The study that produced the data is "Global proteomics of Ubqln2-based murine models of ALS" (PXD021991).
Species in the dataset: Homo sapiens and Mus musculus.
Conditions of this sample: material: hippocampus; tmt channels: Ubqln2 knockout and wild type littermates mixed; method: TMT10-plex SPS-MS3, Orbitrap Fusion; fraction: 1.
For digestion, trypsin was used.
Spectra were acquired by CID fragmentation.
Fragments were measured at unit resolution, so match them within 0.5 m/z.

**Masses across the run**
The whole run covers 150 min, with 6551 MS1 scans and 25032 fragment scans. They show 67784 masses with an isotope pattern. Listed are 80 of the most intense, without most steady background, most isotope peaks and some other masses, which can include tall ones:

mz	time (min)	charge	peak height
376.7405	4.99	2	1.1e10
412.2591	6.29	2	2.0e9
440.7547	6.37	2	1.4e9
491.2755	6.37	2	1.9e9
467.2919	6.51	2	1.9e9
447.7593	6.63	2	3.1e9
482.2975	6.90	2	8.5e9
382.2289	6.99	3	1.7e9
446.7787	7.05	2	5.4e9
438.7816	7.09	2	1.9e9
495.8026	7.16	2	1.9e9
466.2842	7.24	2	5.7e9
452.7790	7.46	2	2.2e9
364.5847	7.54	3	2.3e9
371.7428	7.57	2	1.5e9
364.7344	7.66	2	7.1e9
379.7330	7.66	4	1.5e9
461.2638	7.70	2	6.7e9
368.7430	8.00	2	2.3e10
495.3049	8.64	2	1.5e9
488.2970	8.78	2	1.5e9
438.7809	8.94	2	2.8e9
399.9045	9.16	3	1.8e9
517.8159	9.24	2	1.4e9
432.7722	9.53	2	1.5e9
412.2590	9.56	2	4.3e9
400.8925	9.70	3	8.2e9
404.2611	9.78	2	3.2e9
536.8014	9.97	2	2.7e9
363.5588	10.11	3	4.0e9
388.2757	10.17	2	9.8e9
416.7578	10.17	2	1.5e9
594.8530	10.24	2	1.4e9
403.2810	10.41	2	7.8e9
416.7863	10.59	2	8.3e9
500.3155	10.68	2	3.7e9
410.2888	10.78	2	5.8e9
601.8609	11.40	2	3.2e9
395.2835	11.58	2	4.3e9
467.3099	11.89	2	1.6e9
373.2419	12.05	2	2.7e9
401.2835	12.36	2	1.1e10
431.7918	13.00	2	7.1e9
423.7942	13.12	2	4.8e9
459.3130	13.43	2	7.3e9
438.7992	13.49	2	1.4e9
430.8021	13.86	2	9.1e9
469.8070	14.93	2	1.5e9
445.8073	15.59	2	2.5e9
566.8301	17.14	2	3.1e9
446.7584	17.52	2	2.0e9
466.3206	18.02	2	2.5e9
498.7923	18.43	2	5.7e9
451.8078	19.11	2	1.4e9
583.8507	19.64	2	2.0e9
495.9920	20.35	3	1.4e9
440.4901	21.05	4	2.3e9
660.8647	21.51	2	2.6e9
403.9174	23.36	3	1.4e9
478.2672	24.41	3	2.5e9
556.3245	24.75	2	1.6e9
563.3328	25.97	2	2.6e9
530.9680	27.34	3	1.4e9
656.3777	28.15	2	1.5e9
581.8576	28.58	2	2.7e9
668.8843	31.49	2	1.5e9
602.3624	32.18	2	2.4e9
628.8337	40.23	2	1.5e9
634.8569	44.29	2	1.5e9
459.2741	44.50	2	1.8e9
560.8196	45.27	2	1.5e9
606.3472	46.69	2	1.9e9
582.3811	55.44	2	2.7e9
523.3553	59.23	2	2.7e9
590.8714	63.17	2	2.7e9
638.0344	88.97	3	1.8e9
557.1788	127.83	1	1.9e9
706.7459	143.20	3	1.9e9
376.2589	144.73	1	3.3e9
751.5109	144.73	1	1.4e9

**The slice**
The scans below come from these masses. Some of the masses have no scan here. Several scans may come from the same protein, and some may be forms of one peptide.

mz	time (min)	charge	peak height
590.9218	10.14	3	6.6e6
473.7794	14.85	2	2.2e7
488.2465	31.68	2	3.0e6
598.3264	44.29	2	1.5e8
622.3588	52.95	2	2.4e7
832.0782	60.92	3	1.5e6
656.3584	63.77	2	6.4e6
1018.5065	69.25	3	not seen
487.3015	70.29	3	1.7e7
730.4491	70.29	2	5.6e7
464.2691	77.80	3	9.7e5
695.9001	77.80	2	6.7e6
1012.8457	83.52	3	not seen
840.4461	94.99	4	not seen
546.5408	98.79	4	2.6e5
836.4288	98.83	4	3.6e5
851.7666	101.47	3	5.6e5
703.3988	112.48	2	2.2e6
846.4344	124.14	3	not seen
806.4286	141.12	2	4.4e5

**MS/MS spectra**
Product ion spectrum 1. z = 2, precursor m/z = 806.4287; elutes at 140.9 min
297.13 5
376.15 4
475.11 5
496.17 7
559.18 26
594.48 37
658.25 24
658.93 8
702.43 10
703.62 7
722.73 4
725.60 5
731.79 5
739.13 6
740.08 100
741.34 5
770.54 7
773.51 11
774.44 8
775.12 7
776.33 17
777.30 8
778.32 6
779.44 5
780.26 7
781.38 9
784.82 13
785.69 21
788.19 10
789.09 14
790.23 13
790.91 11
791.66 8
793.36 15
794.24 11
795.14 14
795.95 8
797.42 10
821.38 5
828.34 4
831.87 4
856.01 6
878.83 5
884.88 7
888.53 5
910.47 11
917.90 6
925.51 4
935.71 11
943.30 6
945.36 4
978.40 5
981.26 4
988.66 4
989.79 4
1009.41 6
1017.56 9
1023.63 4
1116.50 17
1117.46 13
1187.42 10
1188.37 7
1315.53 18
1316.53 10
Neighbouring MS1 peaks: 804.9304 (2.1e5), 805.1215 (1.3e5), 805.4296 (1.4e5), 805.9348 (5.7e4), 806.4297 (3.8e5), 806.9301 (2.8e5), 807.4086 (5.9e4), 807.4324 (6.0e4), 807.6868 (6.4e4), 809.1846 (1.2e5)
Putative peptide: [+229.1629]-VFLLGEEVAQYD (90%)
Protein: Pyruvate dehydrogenase E1 component subunit beta, mitochondrial (Pdhb, Q9D051)
Peak annotations:
- 297.13: y2
- 496.17: y4
- 702.43: b4
- 741.34: b5-H2O
- 797.42: precursor-H2O++
- 888.53: b6
- 910.47: y8
- 1017.56: b7
- 1116.50: b8
- 1117.46: b8 isotope
- 1187.42: b9
- 1188.37: b9 isotope
- 1315.53: b10
- 1316.53: b10 isotope

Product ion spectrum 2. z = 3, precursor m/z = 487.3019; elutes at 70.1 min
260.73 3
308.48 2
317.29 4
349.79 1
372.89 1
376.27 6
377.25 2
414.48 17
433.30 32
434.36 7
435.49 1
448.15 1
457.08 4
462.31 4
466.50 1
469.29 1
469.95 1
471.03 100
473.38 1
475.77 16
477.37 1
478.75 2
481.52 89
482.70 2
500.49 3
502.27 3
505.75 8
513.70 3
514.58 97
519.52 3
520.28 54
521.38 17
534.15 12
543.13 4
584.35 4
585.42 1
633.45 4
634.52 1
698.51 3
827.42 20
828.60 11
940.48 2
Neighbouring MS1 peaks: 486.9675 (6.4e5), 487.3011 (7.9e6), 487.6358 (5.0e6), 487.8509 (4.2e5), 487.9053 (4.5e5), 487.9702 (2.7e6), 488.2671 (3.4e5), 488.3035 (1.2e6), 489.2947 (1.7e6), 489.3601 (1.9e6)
Putative peptide: [+229.1629]-LQINELSGK[+229.1629] (98%)
Protein: Microtubule cross-linking factor 3 (Mtcl3, Q6NZL0)
Peak annotations:
- 260.73: y3++
- 317.29: y4++
- 376.27: y1
- 377.25: y1 isotope
- 414.48: b5++
- 433.30: y2
- 434.36: y2 isotope
- 471.03: b6++
- 481.52: precursor-H2O+++
- 502.27: y3-H2O
- 505.75: b7-H2O++ or b7-NH3++
- 514.58: b7++
- 520.28: y3
- 521.38: y3 isotope
- 534.15: b8-H2O++ or b8-NH3++
- 584.35: b3
- 585.42: b3 isotope
- 633.45: y4
- 634.52: y4 isotope
- 698.51: b4
- 827.42: b5
- 828.60: b5 isotope

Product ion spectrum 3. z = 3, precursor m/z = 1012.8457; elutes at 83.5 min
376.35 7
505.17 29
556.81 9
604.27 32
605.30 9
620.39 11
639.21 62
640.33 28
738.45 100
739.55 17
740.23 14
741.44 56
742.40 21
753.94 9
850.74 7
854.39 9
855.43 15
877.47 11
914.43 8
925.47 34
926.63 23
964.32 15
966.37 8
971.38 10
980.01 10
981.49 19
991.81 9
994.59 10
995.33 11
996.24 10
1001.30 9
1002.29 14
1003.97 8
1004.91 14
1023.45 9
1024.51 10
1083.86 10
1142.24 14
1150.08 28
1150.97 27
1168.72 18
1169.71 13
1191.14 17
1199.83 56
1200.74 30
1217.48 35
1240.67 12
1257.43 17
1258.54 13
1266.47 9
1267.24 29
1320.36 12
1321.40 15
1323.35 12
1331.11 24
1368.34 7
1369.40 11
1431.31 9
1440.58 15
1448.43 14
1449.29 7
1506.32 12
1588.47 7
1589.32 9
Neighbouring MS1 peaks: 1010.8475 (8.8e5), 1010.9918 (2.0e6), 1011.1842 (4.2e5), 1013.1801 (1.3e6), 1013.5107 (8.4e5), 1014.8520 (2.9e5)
Putative peptide: [+229.1629]-YMDVPENNQQGYEAGSVALHVEK[+229.1629] (99%)
Protein: Dipeptidyl peptidase 9 (Dpp9, Q8BVG4)
Peak annotations:
- 376.35: y1
- 505.17: y2
- 604.27: y3
- 605.30: y3 isotope
- 620.39: y10++
- 639.21: b3
- 640.33: b3 isotope
- 738.45: b4
- 739.55: b4 isotope
- 741.44: y4
- 742.40: y4 isotope
- 850.74: y14-NH3++
- 854.39: y5
- 925.47: y6
- 926.63: y6 isotope
- 964.32: b6
- 980.01: y16++
- 1024.51: y7
- 1150.08: y19++
- 1168.72: y9
- 1169.71: y9 isotope
- 1199.83: y20++
- 1217.48: b20++
- 1257.43: y21++ or b21-H2O++
- 1266.47: b21++
- 1320.36: b9
- 1331.11: b22++
- 1448.43: b10
- 1449.29: b10 isotope

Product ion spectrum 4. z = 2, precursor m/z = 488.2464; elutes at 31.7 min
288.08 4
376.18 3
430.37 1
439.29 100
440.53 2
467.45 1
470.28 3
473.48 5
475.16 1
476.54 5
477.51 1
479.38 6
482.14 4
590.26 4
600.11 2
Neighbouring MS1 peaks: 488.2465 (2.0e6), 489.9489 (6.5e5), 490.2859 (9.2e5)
Putative peptide: [+42.0106]-ASANSSAGIR (90%)
Protein: Myb/SANT-like DNA-binding domain-containing protein 7 (MSANTD7, A0A1W2PQ72, Homo sapiens)
Peak annotations:
- 288.08: y2
- 479.38: precursor-H2O++
- 590.26: y6

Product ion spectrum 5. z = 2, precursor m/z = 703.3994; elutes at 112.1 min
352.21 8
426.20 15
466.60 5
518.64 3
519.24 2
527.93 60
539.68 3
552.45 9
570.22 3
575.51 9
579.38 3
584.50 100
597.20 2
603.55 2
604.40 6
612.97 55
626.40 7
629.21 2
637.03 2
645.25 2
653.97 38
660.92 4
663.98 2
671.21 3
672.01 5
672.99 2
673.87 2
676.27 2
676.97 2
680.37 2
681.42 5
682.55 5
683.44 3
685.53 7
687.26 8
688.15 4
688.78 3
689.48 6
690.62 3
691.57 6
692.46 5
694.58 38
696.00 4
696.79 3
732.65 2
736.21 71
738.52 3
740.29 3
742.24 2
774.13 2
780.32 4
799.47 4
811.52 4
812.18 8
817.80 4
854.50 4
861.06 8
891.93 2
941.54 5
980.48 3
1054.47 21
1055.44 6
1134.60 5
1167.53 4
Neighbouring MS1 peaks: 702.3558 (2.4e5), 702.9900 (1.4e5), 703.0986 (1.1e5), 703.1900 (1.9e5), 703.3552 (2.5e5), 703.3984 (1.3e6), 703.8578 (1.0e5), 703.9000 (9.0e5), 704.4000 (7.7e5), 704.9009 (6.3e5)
Putative peptide: no reliable match

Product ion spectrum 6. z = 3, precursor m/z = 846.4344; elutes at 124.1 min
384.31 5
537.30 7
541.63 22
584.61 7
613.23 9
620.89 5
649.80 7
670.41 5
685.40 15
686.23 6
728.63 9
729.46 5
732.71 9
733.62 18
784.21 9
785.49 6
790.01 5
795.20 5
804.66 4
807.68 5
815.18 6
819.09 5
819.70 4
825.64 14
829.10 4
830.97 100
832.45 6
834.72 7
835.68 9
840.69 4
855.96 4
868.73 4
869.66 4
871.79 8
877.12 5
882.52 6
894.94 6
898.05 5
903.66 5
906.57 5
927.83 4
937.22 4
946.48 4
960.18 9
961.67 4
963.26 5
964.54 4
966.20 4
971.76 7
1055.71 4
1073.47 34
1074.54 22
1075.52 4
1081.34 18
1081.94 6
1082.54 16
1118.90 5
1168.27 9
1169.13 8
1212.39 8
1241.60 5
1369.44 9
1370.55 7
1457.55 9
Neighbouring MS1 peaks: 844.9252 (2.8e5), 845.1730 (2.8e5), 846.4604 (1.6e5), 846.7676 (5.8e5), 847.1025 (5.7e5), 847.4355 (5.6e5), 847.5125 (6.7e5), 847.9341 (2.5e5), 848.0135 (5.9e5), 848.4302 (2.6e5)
Putative peptide: [+229.1629]-MELDLELPAGASPAEGGGPGGGGLR (90%)
Protein: P2R1A-PPP2R2A-interacting phosphatase regulator 1 (Pabir1, Q9DB52)
Peak annotations:
- 541.63: y13++
- 584.61: y14++
- 613.23: y7
- 685.40: b11++
- 728.63: b12++
- 732.71: y18++
- 784.21: y10
- 830.97: b5
- 960.18: b6
- 1073.47: b7
- 1074.54: b7 isotope
- 1081.34: y13
- 1168.27: y14
- 1169.13: y14 isotope
- 1241.60: b9
- 1369.44: b11
- 1370.55: b11 isotope

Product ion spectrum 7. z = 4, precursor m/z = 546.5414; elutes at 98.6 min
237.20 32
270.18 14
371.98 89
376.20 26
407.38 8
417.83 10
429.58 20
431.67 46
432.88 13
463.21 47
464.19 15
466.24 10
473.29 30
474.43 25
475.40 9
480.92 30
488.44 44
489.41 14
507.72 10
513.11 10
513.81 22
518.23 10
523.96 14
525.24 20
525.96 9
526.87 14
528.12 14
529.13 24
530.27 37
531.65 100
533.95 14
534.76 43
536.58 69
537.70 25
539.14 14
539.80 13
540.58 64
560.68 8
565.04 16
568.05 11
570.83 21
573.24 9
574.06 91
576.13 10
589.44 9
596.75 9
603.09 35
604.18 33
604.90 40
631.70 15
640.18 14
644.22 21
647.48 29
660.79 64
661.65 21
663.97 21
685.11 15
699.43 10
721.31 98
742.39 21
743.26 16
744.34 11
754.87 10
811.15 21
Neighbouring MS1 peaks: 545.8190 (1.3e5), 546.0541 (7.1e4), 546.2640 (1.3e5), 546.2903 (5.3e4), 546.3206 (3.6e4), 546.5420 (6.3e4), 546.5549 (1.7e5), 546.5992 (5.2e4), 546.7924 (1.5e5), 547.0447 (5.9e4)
Putative peptide: [+229.1629]-QINNYISC[+57.0215]FAPGDPK[+229.1629] at M+1 (99%)
Protein: Dedicator of cytokinesis protein 9 (Dock9, Q8BIK4)
Peak annotations:
- 237.20: y2++
- 376.20: y1
- 473.29: y2
- 480.92: y7++
- 531.65: b7++
- 660.79: y10++
- 699.43: b4
- 721.31: b10++
- 742.39: y5 or y11++

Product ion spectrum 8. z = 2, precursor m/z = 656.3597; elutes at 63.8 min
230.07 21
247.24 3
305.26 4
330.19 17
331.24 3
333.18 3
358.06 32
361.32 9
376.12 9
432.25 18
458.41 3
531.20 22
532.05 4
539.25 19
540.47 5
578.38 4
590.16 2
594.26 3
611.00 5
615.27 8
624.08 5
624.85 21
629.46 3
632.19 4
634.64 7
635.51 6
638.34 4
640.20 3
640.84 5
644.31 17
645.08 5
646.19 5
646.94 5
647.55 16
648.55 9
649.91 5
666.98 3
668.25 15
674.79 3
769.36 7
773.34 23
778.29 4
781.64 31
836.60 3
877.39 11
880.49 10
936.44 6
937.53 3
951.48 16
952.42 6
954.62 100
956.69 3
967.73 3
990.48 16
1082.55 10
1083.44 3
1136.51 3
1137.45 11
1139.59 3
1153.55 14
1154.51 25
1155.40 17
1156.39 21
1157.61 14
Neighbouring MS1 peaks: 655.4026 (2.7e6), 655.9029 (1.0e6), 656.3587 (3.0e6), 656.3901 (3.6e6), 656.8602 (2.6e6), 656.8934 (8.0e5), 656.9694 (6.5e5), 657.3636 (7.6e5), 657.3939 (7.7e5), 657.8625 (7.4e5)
Putative peptide: unknown

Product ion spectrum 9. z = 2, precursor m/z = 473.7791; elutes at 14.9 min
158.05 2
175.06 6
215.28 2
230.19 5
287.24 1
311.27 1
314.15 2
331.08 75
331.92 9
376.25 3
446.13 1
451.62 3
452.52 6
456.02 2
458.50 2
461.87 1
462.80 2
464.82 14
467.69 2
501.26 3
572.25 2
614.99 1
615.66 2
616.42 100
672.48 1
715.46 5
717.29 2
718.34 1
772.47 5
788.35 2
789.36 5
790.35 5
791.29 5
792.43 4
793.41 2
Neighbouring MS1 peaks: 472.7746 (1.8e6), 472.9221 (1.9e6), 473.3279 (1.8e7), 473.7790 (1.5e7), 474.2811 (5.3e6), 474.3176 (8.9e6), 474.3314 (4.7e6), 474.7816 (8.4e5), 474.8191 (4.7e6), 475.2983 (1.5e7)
Putative peptide: [+229.1629]-TGLDVGR (95%)
Protein: Mitochondrial transcription rescue factor 1 (Mtres1, Q9CQF4)
Peak annotations:
- 158.05: y1-NH3
- 175.06: y1
- 314.15: y3-NH3
- 331.08: y3 or b1
- 464.82: precursor-H2O++
- 501.26: b3
- 616.42: y6
- 715.46: b5
- 772.47: b6

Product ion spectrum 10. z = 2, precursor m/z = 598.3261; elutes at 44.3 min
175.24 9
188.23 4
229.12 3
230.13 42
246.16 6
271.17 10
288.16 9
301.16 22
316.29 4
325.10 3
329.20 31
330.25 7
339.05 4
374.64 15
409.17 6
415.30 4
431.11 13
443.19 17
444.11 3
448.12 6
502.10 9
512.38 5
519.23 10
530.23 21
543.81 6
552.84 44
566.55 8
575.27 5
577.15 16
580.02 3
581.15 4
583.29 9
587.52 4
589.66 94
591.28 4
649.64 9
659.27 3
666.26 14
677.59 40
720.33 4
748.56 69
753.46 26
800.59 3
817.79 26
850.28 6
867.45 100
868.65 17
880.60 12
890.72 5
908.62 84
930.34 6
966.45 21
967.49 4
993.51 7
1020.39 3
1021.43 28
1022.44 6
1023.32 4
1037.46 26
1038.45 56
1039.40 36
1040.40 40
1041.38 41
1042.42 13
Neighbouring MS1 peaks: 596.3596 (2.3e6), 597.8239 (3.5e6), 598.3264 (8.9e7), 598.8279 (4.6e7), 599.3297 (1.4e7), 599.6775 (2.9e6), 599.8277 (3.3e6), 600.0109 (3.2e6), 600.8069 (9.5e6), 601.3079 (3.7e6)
Putative peptide: [+229.1629]-VNSFAC[+57.0215]LR (99%)
Protein: Monofunctional C1-tetrahydrofolate synthase, mitochondrial (Mthfd1l, Q3V3R1)
Peak annotations:
- 175.24: y1
- 271.17: y2-NH3
- 288.16: y2
- 301.16: a1
- 329.20: b1
- 415.30: a2
- 431.11: y3-NH3
- 443.19: b2
- 444.11: b2 isotope
- 448.12: y3
- 502.10: y4-NH3 or a3
- 512.38: b3-H2O
- 519.23: y4
- 530.23: b3
- 589.66: precursor-H2O++
- 659.27: b4-H2O
- 666.26: y5
- 677.59: b4
- 720.33: a5
- 748.56: b5
- 753.46: y6
- 867.45: y7
- 868.65: y7 isotope
- 908.62: b6
- 993.51: a7
- 1021.43: b7
- 1022.44: b7 isotope

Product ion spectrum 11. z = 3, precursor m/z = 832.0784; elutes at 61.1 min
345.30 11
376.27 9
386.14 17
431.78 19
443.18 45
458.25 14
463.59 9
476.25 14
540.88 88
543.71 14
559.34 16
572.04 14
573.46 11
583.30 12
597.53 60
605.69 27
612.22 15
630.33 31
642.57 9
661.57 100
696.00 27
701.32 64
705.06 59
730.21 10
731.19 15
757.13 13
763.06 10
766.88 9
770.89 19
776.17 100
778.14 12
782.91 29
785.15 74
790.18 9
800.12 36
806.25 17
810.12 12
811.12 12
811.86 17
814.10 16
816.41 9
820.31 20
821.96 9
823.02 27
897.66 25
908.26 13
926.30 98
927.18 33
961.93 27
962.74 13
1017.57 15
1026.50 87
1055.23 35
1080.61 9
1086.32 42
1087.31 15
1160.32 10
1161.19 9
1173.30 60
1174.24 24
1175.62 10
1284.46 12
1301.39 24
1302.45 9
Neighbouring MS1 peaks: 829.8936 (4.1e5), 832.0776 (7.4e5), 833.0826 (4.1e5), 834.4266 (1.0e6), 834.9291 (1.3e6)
Putative peptide: [+229.1629]-ELAHSLAELQSC[+57.0215]PQEEGPGGR (99%)
Protein: Smoothelin (Smtn, Q921U8)
Peak annotations:
- 386.14: y4
- 443.18: y5
- 463.59: y9++
- 476.25: b7++
- 540.88: b8++
- 543.71: y10++
- 572.04: y6
- 597.53: b9++
- 661.57: b10++
- 696.00: b11-H2O++
- 701.32: y7
- 705.06: b11++
- 785.15: b12++
- 897.66: b14++
- 908.26: y9-H2O or y17++
- 926.30: y9
- 927.18: y9 isotope
- 961.93: b15++
- 1017.57: b16-H2O++
- 1026.50: b16++
- 1055.23: b17++
- 1080.61: b8
- 1086.32: y10
- 1087.31: y10 isotope
- 1160.32: b20++
- 1173.30: y11
- 1174.24: y11 isotope
- 1175.62: b9-H2O
- 1301.39: y12
- 1302.45: y12 isotope

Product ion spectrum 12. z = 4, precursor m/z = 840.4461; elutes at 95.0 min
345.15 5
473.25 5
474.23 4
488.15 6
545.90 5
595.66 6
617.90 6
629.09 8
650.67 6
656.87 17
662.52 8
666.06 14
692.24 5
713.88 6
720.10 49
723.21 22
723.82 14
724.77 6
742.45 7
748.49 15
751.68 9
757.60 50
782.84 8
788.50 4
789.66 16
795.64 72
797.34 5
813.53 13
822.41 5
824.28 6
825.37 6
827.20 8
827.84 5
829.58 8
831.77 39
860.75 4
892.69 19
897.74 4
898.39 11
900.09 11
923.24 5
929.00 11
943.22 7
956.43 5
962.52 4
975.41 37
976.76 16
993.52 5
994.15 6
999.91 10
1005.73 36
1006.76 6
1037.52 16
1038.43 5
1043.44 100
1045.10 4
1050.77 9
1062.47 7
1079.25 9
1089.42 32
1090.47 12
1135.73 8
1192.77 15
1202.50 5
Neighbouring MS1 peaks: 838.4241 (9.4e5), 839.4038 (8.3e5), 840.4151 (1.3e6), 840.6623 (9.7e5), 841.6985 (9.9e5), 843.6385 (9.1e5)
Putative peptide: [+229.1629]-HRPGAQEVLIDPGALTTNGINPDTSTEIGR (99%)
Protein: Trafficking protein particle complex subunit 9 (Trappc9, Q3U0M1)
Peak annotations:
- 345.15: y3
- 629.09: b16+++
- 662.52: y6
- 666.06: b10++
- 720.10: b19+++
- 723.82: b11++
- 748.49: b5
- 757.60: b20+++
- 788.50: y15++
- 795.64: b21+++
- 892.69: b15++
- 900.09: b24+++ or y18-H2O++
- 929.00: b25+++
- 943.22: b16++
- 975.41: y9
- 993.52: b17++
- 1005.73: b7 or b27+++
- 1043.44: b28+++
- 1050.77: b18++
- 1079.25: b19++
- 1089.42: y10
- 1090.47: y10 isotope
- 1135.73: b20++
- 1192.77: b21++
- 1202.50: y11

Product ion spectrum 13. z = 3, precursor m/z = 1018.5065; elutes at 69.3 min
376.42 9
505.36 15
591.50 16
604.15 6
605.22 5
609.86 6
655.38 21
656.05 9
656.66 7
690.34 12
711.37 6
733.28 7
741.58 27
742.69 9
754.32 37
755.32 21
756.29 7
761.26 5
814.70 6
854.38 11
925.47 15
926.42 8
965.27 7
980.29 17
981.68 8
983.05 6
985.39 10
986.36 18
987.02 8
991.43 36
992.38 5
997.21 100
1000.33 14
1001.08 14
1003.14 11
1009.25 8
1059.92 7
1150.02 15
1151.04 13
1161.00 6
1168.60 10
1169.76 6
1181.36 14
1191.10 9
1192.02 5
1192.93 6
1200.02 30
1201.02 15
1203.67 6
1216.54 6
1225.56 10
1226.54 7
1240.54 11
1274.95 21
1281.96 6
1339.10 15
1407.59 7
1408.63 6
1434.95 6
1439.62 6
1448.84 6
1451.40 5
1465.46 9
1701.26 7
Putative peptide: [+229.1629]-YM[+15.9949]DVPENNQQGYEAGSVALHVEK[+229.1629] at M+1 (50%) or [+229.1629]-YM[+15.9949]DVPENN[+0.9840]QQGYEAGSVALHVEK[+229.1629] (20%) or [+229.1629]-YM[+15.9949]DVPEN[+0.9840]NQQGYEAGSVALHVEK[+229.1629] (10%)
Protein: Dipeptidyl peptidase 9 (Dpp9, Q8BVG4), if the peptide is right
Peak annotations for the first candidate:
- 376.42: y1
- 505.36: y2
- 604.15: y3
- 655.38: b3
- 741.58: y4
- 742.69: y4 isotope
- 754.32: b4
- 755.32: b4 isotope
- 854.38: y5
- 925.47: y6
- 926.42: y6 isotope
- 980.29: b6 or y16++
- 1150.02: y19++
- 1168.60: y9
- 1169.76: y9 isotope
- 1191.10: y20-NH3++ or y20-H2O++
- 1200.02: y20++
- 1225.56: b20++
- 1274.95: b21++
- 1339.10: b22++

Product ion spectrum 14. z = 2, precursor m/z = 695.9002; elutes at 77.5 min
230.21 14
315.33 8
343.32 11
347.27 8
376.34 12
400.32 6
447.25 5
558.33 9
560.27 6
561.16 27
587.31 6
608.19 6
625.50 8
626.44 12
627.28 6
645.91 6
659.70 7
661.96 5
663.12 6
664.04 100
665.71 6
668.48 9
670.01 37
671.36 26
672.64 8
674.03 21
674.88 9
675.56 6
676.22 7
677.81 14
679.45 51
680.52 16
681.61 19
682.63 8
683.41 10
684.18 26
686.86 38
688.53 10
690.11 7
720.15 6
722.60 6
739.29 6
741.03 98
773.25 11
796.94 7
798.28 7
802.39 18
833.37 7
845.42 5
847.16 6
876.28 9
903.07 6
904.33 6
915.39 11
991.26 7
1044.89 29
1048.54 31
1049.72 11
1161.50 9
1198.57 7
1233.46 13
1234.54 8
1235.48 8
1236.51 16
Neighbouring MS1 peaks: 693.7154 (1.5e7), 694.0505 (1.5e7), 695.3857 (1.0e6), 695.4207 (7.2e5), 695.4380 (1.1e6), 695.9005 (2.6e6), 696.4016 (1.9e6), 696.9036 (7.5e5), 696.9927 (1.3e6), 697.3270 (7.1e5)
Putative peptide: [+229.1629]-IGSALMIETAR (99%)
Protein: Calcium-independent phospholipase A2-gamma (Pnpla8, Q8K1N1)
Peak annotations:
- 315.33: a1
- 343.32: b1
- 347.27: y3
- 400.32: b2
- 558.33: b4
- 671.36: b5
- 686.86: precursor-H2O++
- 720.15: y6
- 802.39: b6
- 833.37: y7
- 904.33: y8
- 915.39: b7
- 1048.54: y10
- 1049.72: y10 isotope
- 1198.57: b10-H2O

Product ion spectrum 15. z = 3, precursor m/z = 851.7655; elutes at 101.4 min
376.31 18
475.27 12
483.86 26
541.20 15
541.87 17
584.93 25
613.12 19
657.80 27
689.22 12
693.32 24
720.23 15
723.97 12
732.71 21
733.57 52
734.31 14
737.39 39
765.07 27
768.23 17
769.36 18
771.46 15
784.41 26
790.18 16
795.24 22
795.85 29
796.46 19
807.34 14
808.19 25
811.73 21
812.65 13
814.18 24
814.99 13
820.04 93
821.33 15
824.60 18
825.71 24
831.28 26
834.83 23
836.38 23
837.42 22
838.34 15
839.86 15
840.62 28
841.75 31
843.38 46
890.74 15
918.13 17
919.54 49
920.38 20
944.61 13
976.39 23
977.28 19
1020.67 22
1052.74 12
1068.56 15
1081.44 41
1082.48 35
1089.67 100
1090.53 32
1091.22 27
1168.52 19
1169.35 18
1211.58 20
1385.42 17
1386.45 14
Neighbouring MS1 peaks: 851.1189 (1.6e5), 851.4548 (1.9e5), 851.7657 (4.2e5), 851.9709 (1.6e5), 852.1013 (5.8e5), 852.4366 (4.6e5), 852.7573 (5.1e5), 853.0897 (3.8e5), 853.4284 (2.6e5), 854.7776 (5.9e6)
Against scan 6, the neutral mass is about 15.99 Da heavier. The peaks in common include that scan's y10, y13, y13++ and y14++. Shifted by that mass: that scan's b6 to 976.39, b7 to 1089.67.
Putative peptide: [+229.1629]-M[+15.9949]ELDLELPAGASPAEGGGPGGGGLR (90%)
Protein: P2R1A-PPP2R2A-interacting phosphatase regulator 1 (Pabir1, Q9DB52)
Peak annotations:
- 541.20: y13++
- 584.93: y14++
- 734.31: b4
- 784.41: y10
- 821.33: b14++
- 976.39: b6
- 1081.44: y13
- 1082.48: y13 isotope
- 1089.67: b7
- 1090.53: b7 isotope
- 1168.52: y14 or b8-H2O

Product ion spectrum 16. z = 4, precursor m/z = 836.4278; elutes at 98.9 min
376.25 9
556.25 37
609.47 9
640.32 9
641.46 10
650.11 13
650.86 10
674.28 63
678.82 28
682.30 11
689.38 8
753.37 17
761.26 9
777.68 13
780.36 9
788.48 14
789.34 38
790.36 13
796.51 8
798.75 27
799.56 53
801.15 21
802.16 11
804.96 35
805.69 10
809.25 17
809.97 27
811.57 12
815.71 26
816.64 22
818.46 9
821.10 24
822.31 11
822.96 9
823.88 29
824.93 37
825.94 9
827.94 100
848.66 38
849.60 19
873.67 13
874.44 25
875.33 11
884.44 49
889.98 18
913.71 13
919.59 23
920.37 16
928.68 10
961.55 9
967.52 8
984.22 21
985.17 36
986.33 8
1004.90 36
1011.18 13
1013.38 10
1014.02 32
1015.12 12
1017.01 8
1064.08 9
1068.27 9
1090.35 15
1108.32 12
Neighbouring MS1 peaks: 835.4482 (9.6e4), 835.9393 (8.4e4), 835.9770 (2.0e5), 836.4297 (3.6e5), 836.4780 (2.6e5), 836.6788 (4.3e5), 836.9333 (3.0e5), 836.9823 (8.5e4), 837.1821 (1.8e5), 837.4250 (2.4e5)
Putative peptide: [+229.1629]-SPPVAM[+15.9949]ETASTGMAAVPDALDHSPSSTLK[+229.1629] (80%) or [+229.1629]-SPPVAMETASTGM[+15.9949]AAVPDALDHSPSSTLK[+229.1629] (10%)
Protein: Reticulon-1 (Rtn1, Q8K0T0)
Peak annotations for the first candidate:
- 376.25: y1
- 789.34: b14++
- 848.66: y14++
- 884.44: y15++
- 919.59: y16++
- 985.17: y17++
- 1014.02: y18++
- 1064.08: y19++

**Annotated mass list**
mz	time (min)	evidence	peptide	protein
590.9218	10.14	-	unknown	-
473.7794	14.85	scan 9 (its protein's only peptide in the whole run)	[+229.1629]-TGLDVGR	Mtres1 (rests on one peptide)
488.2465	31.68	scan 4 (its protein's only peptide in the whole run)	[+42.0106]-ASANSSAGIR	MSANTD7 (rests on one peptide)
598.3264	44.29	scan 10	[+229.1629]-VNSFAC[+57.0215]LR	Mthfd1l
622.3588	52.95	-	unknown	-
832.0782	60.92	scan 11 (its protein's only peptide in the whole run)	[+229.1629]-ELAHSLAELQSC[+57.0215]PQEEGPGGR	Smtn (rests on one peptide)
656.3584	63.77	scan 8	unknown	-
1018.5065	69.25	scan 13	[+229.1629]-YM[+15.9949]DVPENNQQGYEAGSVALHVEK[+229.1629] at M+1 (only a guess)	Dpp9, if the peptide is right
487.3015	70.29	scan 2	[+229.1629]-LQINELSGK[+229.1629]	Mtcl3
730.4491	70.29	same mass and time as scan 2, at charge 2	[+229.1629]-LQINELSGK[+229.1629]	Mtcl3
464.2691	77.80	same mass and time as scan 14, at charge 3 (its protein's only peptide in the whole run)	[+229.1629]-IGSALMIETAR	Pnpla8 (rests on one peptide)
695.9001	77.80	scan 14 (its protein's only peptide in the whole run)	[+229.1629]-IGSALMIETAR	Pnpla8 (rests on one peptide)
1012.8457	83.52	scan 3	[+229.1629]-YMDVPENNQQGYEAGSVALHVEK[+229.1629]	Dpp9
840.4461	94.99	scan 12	[+229.1629]-HRPGAQEVLIDPGALTTNGINPDTSTEIGR	Trappc9
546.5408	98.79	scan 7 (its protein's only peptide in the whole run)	[+229.1629]-QINNYISC[+57.0215]FAPGDPK[+229.1629] at M+1	Dock9 (rests on one peptide)
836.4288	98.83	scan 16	[+229.1629]-SPPVAM[+15.9949]ETASTGMAAVPDALDHSPSSTLK[+229.1629] (site uncertain)	Rtn1
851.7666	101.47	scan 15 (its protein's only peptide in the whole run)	[+229.1629]-M[+15.9949]ELDLELPAGASPAEGGGPGGGGLR	Pabir1 (rests on one peptide)
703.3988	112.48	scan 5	unknown	-
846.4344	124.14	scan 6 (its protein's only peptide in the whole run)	[+229.1629]-MELDLELPAGASPAEGGGPGGGGLR	Pabir1 (rests on one peptide)
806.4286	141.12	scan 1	[+229.1629]-VFLLGEEVAQYD	Pdhb